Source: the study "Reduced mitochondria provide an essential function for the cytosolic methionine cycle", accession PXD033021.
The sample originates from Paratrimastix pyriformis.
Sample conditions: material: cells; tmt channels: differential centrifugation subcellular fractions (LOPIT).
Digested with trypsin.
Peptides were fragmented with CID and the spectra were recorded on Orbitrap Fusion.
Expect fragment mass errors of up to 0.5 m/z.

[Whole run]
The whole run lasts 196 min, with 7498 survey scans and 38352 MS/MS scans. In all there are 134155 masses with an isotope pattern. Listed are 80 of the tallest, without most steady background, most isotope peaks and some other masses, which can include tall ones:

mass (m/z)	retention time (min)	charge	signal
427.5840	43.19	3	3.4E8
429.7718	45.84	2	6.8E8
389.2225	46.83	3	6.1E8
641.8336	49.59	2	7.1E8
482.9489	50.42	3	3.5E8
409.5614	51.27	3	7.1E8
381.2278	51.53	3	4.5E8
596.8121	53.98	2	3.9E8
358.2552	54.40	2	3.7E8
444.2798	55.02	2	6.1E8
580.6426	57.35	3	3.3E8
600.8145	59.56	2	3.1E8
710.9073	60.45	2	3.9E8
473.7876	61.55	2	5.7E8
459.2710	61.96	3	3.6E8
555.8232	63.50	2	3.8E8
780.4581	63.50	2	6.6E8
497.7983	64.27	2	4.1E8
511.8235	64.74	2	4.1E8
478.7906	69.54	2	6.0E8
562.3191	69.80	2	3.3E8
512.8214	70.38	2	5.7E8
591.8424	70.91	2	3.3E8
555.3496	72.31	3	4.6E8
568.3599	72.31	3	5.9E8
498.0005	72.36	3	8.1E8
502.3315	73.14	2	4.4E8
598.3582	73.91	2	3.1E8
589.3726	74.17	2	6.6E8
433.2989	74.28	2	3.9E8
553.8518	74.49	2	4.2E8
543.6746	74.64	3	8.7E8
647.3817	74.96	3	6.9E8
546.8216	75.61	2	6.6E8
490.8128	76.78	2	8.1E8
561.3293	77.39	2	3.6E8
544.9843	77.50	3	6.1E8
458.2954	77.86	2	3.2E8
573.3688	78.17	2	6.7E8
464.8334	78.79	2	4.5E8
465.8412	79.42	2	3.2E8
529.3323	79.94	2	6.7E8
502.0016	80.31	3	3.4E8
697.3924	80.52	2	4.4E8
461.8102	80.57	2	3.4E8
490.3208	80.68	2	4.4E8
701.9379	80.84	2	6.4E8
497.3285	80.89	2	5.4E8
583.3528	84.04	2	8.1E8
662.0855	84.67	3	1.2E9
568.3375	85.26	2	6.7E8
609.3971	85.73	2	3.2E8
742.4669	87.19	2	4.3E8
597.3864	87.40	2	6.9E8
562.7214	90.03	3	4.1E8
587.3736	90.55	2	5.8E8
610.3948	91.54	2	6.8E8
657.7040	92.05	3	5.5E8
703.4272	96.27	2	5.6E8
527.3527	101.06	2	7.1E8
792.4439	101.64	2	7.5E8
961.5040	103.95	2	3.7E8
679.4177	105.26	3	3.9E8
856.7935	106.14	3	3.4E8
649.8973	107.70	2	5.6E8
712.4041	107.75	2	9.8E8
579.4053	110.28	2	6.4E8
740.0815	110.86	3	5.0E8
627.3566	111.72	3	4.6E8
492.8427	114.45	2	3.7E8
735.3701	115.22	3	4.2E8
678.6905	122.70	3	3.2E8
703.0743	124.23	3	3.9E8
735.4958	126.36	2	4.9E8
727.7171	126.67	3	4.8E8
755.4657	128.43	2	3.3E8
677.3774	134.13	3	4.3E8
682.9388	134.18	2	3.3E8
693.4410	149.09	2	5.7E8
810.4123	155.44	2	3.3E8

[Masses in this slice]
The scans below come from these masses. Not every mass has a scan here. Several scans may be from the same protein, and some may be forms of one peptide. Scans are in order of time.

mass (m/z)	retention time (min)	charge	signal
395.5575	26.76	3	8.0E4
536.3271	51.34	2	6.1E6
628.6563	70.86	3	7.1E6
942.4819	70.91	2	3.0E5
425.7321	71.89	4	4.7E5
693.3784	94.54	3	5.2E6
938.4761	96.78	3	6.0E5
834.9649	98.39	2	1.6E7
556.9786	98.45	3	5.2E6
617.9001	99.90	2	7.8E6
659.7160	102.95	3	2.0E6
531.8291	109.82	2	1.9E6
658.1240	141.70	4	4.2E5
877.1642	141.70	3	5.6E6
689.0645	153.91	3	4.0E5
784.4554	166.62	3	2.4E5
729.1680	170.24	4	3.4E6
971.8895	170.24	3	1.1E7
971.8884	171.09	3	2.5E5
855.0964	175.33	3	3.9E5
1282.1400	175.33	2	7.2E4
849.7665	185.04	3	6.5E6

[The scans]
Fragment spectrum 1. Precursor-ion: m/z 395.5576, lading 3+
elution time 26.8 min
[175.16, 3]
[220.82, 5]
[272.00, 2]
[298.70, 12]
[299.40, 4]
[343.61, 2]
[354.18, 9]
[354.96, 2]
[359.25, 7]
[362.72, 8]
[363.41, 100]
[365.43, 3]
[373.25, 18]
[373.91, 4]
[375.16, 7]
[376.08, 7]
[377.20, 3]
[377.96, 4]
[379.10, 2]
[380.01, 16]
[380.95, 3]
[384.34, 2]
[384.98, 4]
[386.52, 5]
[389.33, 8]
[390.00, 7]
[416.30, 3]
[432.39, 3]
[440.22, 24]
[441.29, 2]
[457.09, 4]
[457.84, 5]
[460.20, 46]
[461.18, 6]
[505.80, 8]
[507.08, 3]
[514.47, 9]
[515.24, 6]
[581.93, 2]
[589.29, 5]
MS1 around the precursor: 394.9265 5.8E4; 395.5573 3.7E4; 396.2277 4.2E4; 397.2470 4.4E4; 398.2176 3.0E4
Assignment: (tmt)-TEERPAPR (high, 85%) / none of these (very low, 15%)
Peak identities:
175.16	y1
272.00	y2
298.70	y5++
354.18	y6-H2O++
363.41	y6++
373.25	b4++
440.22	y4
441.29	y4 isotope
460.20	b2
461.18	b2 isotope
589.29	b3

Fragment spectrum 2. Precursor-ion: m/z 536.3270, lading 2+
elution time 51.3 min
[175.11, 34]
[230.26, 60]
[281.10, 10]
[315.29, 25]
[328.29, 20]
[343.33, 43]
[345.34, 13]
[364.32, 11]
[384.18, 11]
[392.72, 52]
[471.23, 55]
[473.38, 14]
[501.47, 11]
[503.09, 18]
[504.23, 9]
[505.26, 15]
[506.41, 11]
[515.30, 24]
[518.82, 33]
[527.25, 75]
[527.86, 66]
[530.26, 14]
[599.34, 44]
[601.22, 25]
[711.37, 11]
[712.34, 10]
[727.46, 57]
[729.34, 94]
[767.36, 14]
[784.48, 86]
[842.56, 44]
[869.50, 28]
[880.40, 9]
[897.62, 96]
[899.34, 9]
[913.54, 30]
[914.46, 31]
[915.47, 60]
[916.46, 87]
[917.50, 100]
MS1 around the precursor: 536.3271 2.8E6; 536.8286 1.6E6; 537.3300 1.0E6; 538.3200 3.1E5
Assignment: (tmt)-LQQQGLR (very high, 99%)
Peak identities:
175.11	y1
315.29	a1
328.29	y3-NH3
343.33	b1
345.34	y3
471.23	b2
473.38	y4
527.25	parent-H2O++
599.34	b3
601.22	y5
727.46	b4
729.34	y6
767.36	b5-NH3
784.48	b5
869.50	a6
880.40	b6-NH3
897.62	b6

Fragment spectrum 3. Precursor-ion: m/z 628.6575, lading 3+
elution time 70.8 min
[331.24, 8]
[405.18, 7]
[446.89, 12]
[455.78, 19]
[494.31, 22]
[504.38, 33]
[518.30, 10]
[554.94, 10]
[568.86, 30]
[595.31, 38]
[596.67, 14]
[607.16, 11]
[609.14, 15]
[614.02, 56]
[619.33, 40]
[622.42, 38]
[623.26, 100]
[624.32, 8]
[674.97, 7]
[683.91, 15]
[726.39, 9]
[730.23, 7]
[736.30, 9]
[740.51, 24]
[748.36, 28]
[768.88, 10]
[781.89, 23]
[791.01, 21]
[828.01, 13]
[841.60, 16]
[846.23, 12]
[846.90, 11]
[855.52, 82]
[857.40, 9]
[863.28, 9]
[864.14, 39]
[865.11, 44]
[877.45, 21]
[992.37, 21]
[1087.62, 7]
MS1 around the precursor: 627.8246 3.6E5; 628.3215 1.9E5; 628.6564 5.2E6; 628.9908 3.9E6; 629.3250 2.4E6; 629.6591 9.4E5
Assignment: (tmt)-TYELRDEETLTER (very high, 99%)
Peak identities:
331.24	b1
405.18	y3
446.89	b5++
494.31	b2
504.38	b6++
518.30	y4
568.86	b7++
595.31	a3
619.33	y5
623.26	b3
674.97	b9-H2O++
683.91	b9++
730.23	y6-H2O
736.30	b4
740.51	b10++
748.36	y6
781.89	b11-H2O++
791.01	b11++
846.90	b12-NH3++ or b12-H2O++
855.52	b12++
877.45	y7
992.37	y8

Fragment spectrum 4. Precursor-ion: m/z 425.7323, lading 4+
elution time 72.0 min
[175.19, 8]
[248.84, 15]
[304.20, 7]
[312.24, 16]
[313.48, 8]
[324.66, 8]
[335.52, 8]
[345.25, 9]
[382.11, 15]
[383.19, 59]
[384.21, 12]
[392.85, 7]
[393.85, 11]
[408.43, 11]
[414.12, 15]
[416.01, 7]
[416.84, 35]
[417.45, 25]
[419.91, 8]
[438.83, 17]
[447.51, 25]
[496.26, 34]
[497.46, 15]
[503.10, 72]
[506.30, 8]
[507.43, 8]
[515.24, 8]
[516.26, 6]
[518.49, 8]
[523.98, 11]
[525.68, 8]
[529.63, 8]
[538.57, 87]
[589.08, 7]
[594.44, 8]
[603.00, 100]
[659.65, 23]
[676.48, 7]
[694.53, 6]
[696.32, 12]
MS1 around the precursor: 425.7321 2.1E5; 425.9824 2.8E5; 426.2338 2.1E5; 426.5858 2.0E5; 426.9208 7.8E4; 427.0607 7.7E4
Assignment: (tmt)-RFDDLQAEIAHR (very high, 99%)
Peak identities:
175.19	y1
248.84	y4++
312.24	y2
324.66	b3++
382.11	b4++
383.19	y3
384.21	y3 isotope
438.83	b5++ or y11+++
496.26	y4
503.10	b6++
515.24	b2-H2O
538.57	b7++
603.00	b8++
659.65	b9++
696.32	y6

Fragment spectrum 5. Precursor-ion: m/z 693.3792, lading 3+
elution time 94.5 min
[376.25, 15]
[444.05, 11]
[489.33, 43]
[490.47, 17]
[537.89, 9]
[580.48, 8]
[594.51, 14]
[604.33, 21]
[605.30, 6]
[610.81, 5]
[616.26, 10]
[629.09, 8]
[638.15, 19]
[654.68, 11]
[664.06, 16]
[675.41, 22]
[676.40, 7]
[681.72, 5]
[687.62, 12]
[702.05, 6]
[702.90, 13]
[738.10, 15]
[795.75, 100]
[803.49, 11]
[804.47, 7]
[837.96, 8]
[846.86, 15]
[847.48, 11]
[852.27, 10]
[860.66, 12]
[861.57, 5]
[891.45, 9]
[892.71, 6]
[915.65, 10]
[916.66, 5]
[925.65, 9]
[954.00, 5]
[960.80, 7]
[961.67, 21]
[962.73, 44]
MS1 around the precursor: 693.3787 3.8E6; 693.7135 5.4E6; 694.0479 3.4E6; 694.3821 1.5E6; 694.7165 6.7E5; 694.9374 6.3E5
Assignment: (tmt)-ELREEMGLSEADLK(tmt) (very high, 99%)
Peak identities:
376.25	y1
489.33	y2
490.47	y2 isotope
537.89	b7++
594.51	b8++
604.33	y3
605.30	y3 isotope
638.15	b9++
675.41	y4
676.40	y4 isotope
687.62	parent-H2O+++
738.10	b11++
795.75	b12++
852.27	b13++ or y13-NH3++
860.66	y13++
891.45	y6

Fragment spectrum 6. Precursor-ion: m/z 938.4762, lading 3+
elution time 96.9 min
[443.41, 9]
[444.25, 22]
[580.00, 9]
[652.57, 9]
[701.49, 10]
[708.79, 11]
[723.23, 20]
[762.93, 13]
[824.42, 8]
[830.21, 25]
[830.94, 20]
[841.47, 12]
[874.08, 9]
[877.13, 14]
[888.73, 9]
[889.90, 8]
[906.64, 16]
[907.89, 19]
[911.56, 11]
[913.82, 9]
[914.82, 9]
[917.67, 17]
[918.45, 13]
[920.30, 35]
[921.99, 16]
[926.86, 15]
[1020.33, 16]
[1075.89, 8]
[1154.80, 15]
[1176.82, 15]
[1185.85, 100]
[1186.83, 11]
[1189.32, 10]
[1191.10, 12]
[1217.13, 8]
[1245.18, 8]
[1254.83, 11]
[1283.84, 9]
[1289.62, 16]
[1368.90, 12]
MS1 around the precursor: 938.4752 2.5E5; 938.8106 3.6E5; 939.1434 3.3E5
Assignment: (tmt)-VDPATQVVDVDRPATPC(cam)TVEQMR (high, 90%)
Peak identities:
444.25	b2
723.23	y12++
762.93	b12++
824.42	b6-NH3
830.21	y14++
841.47	b6
888.73	b15-H2O++
1020.33	y8
1154.80	b9
1176.82	y21-H2O++
1185.85	y21++
1191.10	b20++
1254.83	b21++
1289.62	y11
1368.90	b11

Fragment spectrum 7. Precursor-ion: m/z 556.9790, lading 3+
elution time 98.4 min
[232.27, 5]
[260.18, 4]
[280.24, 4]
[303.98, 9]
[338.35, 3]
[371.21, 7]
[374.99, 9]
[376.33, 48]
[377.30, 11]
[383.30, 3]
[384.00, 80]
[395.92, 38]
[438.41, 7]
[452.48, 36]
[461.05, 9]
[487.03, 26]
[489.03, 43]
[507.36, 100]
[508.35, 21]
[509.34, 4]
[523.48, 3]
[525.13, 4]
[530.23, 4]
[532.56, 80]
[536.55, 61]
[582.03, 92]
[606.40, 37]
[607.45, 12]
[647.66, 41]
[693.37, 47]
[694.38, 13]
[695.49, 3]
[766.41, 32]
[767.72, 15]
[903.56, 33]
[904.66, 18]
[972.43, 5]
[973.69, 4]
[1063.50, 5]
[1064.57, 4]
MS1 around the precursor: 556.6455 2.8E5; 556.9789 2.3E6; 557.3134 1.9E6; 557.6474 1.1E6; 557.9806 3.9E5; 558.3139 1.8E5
Assignment: (tmt)-QATYPIC(cam)VMK(tmt) (very high, 99%)
Peak identities:
303.98	y3++
376.33	y1
377.30	y1 isotope
384.00	y4++
395.92	b5++
452.48	b6++
489.03	y6++
507.36	y2
508.35	y2 isotope
523.48	b7-H2O++
530.23	b3
532.56	b7++
582.03	b8++
606.40	y3
607.45	y3 isotope
647.66	b9++
693.37	b4
694.38	b4 isotope
766.41	y4
903.56	b6
904.66	b6 isotope
1063.50	b7
1064.57	b7 isotope

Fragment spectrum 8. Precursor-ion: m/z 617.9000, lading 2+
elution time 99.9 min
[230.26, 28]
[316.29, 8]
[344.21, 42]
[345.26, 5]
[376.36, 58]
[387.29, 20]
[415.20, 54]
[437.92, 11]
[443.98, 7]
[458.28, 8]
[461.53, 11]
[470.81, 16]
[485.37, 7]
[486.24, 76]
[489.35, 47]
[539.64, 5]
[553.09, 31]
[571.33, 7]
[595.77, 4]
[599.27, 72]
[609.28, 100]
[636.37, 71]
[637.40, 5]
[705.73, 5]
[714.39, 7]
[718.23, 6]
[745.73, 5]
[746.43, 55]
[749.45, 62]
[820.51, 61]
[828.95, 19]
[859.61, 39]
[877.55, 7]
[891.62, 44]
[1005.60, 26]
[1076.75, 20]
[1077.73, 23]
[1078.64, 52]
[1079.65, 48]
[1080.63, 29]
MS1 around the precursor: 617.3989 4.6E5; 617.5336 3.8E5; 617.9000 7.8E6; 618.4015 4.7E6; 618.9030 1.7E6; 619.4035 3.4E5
Assignment: (tmt)-NAALFLK(tmt) (very high, 99%)
Peak identities:
316.29	a1
344.21	b1
376.36	y1
387.29	a2
415.20	b2
458.28	a3
486.24	b3
489.35	y2
571.33	a4
599.27	b4
609.28	parent-H2O++
636.37	y3
637.40	y3 isotope
746.43	b5
749.45	y4
820.51	y5
859.61	b6
891.62	y6

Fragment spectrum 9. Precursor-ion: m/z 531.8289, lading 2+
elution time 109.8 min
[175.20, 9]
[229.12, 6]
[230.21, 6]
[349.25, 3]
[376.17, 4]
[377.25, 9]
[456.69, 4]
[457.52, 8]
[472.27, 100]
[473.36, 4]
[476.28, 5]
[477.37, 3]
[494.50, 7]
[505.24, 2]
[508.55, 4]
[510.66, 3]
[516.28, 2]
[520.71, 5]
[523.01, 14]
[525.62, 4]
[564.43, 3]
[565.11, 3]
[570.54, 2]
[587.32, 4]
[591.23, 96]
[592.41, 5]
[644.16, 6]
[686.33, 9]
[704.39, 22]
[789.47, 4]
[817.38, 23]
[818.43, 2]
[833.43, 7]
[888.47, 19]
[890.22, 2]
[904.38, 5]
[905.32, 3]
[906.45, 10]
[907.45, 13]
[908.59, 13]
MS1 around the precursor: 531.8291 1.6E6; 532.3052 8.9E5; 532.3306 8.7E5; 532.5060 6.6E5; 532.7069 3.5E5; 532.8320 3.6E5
Assignment: (tmt)-FVDLIAR (very high, 99%)
Peak identities:
175.20	y1
229.12	y2-NH3
349.25	a1
377.25	b1
472.27	y4
473.36	y4 isotope
476.28	b2
523.01	parent-H2O++
587.32	y5
591.23	b3
592.41	b3 isotope
686.33	y6 or b4-H2O
704.39	b4
789.47	a5
817.38	b5
818.43	b5 isotope
888.47	b6

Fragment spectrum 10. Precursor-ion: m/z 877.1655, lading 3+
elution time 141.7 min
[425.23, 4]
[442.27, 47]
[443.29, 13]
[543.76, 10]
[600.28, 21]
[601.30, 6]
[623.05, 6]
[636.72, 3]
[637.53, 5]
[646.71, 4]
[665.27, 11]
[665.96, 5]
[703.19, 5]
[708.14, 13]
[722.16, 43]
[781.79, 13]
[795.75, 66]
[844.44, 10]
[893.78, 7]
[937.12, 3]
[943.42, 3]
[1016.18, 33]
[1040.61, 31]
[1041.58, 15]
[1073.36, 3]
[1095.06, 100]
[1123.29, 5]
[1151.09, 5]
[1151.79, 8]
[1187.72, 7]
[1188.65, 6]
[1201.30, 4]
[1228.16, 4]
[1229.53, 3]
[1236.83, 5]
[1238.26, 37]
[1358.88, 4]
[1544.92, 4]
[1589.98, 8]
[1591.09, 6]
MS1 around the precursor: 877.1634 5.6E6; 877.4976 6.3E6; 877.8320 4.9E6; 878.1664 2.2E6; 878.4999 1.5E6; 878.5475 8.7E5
Assignment: (tmt)-VGVDK(tmt)EWGLFPVSSLDGPLR (very high, 99%)
Peak identities:
425.23	y4-NH3
442.27	y4
443.29	y4 isotope
543.76	b6++
600.28	b4
601.30	b4 isotope
665.27	b8++
722.16	b9++
795.75	b10++
844.44	y8
893.78	b12++
937.12	b13++
943.42	y9
1040.61	y10
1041.58	y10 isotope
1073.36	y17++
1095.06	b16++
1123.29	b17++
1151.09	y19++
1187.72	y11
1188.65	y11 isotope
1228.16	b19++
1589.98	b10
1591.09	b10 isotope

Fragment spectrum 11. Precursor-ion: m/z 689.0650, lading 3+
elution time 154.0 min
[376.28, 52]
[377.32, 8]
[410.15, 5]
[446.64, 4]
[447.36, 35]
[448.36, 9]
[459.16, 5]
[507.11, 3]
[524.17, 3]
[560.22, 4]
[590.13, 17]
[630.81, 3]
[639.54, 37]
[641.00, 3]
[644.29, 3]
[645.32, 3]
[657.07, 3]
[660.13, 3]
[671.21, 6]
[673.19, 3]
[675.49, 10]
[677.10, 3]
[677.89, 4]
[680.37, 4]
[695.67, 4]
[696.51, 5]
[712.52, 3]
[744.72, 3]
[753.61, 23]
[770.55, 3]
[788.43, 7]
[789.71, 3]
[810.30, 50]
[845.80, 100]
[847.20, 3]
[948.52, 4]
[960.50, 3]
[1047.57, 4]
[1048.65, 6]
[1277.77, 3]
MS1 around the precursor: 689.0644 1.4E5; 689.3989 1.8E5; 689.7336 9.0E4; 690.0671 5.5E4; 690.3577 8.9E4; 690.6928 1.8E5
Assignment: (tmt)-AFLGDASGVMVLDLAK(tmt) (very high, 99%)
Peak identities:
376.28	y1
377.32	y1 isotope
447.36	y2
590.13	b10++
639.54	b11++
675.49	y4
753.61	b13++
770.55	y5-H2O
788.43	y5
810.30	b14++
845.80	b15++
948.52	b8
1047.57	b9
1277.77	b11

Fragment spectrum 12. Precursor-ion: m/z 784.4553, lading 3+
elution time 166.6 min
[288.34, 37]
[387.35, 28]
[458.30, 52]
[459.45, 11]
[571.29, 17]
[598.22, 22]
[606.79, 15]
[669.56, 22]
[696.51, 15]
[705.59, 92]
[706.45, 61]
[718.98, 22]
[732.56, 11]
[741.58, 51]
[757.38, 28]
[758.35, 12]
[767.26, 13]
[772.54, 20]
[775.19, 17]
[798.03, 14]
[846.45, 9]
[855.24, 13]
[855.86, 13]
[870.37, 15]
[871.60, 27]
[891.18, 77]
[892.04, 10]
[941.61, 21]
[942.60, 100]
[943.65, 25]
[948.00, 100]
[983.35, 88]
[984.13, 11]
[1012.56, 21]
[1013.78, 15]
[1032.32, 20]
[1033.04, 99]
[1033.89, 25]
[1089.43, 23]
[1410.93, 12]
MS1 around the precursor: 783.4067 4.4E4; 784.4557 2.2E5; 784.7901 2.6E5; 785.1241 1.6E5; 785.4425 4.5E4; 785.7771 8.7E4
Assignment: (tmt)-AALIASDAPATQAALDALAVLR (very high, 99%)
Peak identities:
288.34	y2
387.35	y3
458.30	y4
459.45	y4 isotope
571.29	y5 or y11++
606.79	b11++
669.56	b5
696.51	y14-H2O++
705.59	y14++
757.38	y7
758.35	y7 isotope
798.03	b15++
846.45	b16-H2O++
855.86	b16++
870.37	y8
871.60	b7
891.18	b17++
941.61	y9
942.60	b8
943.65	b8 isotope
948.00	b18++
983.35	b19++
1012.56	y10
1033.04	b20++
1089.43	b21++
1410.93	b13

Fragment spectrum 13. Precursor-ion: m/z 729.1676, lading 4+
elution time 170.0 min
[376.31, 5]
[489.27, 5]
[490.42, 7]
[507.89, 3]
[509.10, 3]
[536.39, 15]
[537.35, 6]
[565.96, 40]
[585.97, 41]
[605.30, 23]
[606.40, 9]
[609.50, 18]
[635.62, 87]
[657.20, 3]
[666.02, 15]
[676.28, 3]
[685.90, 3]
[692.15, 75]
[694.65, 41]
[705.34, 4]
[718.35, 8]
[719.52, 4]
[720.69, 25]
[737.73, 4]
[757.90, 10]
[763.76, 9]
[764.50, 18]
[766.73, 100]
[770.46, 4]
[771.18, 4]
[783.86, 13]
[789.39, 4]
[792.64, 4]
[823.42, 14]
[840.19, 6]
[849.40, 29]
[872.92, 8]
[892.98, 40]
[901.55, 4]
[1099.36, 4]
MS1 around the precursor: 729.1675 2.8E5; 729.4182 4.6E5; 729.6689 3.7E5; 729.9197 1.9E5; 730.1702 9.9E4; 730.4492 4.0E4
Assignment: (tmt)-YSGPAPVLGVVLGSGLSGVANAIDNK(tmt) (very high, 99%)
Peak identities:
376.31	y1
490.42	y2
536.39	b9++
565.96	y9++
585.97	b10++
605.30	y3
606.40	y3 isotope
609.50	y10++
635.62	b11++
666.02	y11++
692.15	b12++
694.65	y12++
705.34	b5
718.35	y4
719.52	y4 isotope
720.69	b13++
757.90	y14-NH3++ or y14-H2O++
763.76	b14++
766.73	y14++
789.39	y5
792.64	b15++
823.42	y15++
840.19	b16-H2O++
849.40	b16++
892.98	b17++
901.55	b7

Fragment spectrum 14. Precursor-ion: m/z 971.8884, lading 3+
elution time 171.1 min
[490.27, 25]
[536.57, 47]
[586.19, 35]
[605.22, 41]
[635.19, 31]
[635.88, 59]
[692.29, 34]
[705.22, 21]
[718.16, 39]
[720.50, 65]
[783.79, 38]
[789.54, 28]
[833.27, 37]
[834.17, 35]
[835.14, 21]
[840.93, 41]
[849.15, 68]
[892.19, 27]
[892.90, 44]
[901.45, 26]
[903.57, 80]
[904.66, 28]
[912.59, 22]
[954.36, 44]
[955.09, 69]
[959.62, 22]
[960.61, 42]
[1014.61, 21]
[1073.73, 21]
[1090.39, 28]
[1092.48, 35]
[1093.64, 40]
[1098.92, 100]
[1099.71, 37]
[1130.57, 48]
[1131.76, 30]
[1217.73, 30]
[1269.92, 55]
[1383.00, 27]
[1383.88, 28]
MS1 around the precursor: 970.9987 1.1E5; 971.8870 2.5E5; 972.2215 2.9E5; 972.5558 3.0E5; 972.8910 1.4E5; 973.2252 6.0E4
Same neutral mass as scan 13, at another charge. Recurring here: scan 13's b7, b13++, b16++, b17++, y2, y3, y4 and y5.
Assignment: (tmt)-YSGPAPVLGVVLGSGLSGVANAIDNK(tmt) (very high, 99%)
Peak identities:
490.27	y2
605.22	y3
705.22	b5
718.16	y4
720.50	b13++
789.54	y5
849.15	b16++
892.90	b17++
901.45	b7
903.57	y6
904.66	y6 isotope
1014.61	b8
1073.73	y8
1098.92	b22++
1130.57	y9
1131.76	y9 isotope
1217.73	y10 or y24++
1269.92	b25++ or b11
1383.00	b12
1383.88	b12 isotope

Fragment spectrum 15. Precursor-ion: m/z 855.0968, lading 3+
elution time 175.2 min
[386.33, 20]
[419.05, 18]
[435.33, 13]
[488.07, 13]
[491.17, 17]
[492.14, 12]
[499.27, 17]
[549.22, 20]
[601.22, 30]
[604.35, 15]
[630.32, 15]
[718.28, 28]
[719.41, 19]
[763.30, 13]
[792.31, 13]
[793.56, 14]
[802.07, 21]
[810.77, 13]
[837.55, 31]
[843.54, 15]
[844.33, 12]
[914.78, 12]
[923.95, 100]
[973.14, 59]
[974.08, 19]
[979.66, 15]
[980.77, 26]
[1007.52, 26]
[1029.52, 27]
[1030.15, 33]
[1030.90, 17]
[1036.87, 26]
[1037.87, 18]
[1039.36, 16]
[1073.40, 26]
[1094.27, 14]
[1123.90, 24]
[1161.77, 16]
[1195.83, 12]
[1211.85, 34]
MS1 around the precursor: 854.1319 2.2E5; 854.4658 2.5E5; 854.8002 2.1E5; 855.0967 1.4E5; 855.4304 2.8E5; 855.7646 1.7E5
Assignment: (ac)-M(ox)QTSLVENPSVAQLDETLNFLR (high, 90%)
Peak identities:
419.05	b3
435.33	y3
488.07	b4-H2O
549.22	y4
601.22	b5-H2O
718.28	b6
763.30	y6
802.07	y14++
923.95	y16++
973.14	y17++
1007.52	y8
1029.52	y18++
1073.40	y19++
1123.90	y20++

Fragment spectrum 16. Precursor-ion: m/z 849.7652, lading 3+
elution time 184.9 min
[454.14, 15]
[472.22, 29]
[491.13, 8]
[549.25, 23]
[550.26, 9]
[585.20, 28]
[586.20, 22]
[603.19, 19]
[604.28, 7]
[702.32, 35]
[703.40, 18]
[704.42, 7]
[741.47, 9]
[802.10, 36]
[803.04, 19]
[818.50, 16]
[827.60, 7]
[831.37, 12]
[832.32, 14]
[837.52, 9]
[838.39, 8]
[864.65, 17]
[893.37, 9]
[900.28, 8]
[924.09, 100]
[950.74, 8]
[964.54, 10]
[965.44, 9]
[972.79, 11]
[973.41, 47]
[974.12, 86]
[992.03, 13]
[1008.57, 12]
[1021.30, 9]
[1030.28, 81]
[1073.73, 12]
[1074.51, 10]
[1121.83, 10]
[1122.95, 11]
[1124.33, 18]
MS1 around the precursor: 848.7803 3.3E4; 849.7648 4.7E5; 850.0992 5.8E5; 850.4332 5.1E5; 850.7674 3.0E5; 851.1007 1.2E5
Against scan 15, the neutral mass is about 15.99 Da lighter. Shared peaks include scan 15's y4, y14++ and y17++. Moved by the same mass: scan 15's b6 to 702.32.
Assignment: (ac)-MQTSLVENPSVAQLDETLNFLR (low, 60%) / none of these (low, 40%)
Peak identities:
472.22	b4-H2O
549.25	y4
550.26	y4 isotope
585.20	b5-H2O
603.19	b5
604.28	b5 isotope
702.32	b6
703.40	b6 isotope
802.10	y14++
831.37	b7
893.37	b16++
973.41	y17++

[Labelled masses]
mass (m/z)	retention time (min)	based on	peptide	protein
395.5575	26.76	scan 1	(tmt)-TEERPAPR	Kinesin-associated protein 3 (A0ABQ8UZ41)
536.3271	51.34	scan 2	(tmt)-LQQQGLR	Kinesin-associated protein 3 (A0ABQ8UZ41)
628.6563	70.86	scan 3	(tmt)-TYELRDEETLTER	Glia maturation factor beta (A0ABQ8UG72)
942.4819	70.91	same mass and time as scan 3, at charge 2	(tmt)-TYELRDEETLTER	Glia maturation factor beta (A0ABQ8UG72)
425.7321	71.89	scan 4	(tmt)-RFDDLQAEIAHR	Kinesin-associated protein 3 (A0ABQ8UZ41)
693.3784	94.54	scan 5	(tmt)-ELREEMGLSEADLK(tmt)	Kinesin-associated protein 3 (A0ABQ8UZ41)
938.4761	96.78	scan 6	(tmt)-VDPATQVVDVDRPATPC(cam)TVEQMR	Glia maturation factor beta (A0ABQ8UG72)
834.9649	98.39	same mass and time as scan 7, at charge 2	(tmt)-QATYPIC(cam)VMK(tmt)	Purine nucleoside phosphorylase (A0ABQ8UR69)
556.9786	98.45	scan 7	(tmt)-QATYPIC(cam)VMK(tmt)	Purine nucleoside phosphorylase (A0ABQ8UR69)
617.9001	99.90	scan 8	(tmt)-NAALFLK(tmt)	Glia maturation factor beta (A0ABQ8UG72)
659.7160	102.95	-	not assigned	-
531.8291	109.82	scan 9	(tmt)-FVDLIAR	Kinesin-associated protein 3 (A0ABQ8UZ41)
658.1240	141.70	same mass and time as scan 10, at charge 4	(tmt)-VGVDK(tmt)EWGLFPVSSLDGPLR	Kinesin-associated protein 3 (A0ABQ8UZ41)
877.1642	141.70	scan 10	(tmt)-VGVDK(tmt)EWGLFPVSSLDGPLR	Kinesin-associated protein 3 (A0ABQ8UZ41)
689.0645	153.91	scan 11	(tmt)-AFLGDASGVMVLDLAK(tmt)	Kinesin-associated protein 3 (A0ABQ8UZ41)
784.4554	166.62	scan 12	(tmt)-AALIASDAPATQAALDALAVLR	Kinesin-associated protein 3 (A0ABQ8UZ41)
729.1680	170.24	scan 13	(tmt)-YSGPAPVLGVVLGSGLSGVANAIDNK(tmt)	Purine nucleoside phosphorylase (A0ABQ8UR69)
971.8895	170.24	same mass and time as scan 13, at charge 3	(tmt)-YSGPAPVLGVVLGSGLSGVANAIDNK(tmt)	Purine nucleoside phosphorylase (A0ABQ8UR69)
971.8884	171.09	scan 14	(tmt)-YSGPAPVLGVVLGSGLSGVANAIDNK(tmt)	Purine nucleoside phosphorylase (A0ABQ8UR69)
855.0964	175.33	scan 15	(ac)-M(ox)QTSLVENPSVAQLDETLNFLR	Purine nucleoside phosphorylase (A0ABQ8UR69)
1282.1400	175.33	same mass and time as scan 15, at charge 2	(ac)-M(ox)QTSLVENPSVAQLDETLNFLR	Purine nucleoside phosphorylase (A0ABQ8UR69)
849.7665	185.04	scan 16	(ac)-MQTSLVENPSVAQLDETLNFLR (uncertain)	Purine nucleoside phosphorylase (A0ABQ8UR69), if the peptide is right

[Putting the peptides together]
- Scans 1, 2, 4, 5, 9, 10, 11 and 12: 8 peptides of Kinesin-associated protein 3 (PAPYR_283, A0ABQ8UZ41). These scans cover residues 43-58, 374-395, 485-491, 551-564, 650-676, 708-715 and 1050-1061 of its 1689 residues.
- Scans 3, 6 and 8: 3 peptides of Glia maturation factor beta (PAPYR_7412, A0ABQ8UG72). These scans cover residues 29-58 and 119-131 of its 140 residues.
- Scans 7, 13, 14 and 15: 3 peptides of Purine nucleoside phosphorylase (PAPYR_1748, A0ABQ8UR69). These scans cover residues 1-22, 25-50 and 100-109 of its 291 residues. Scan 16 may belong here too.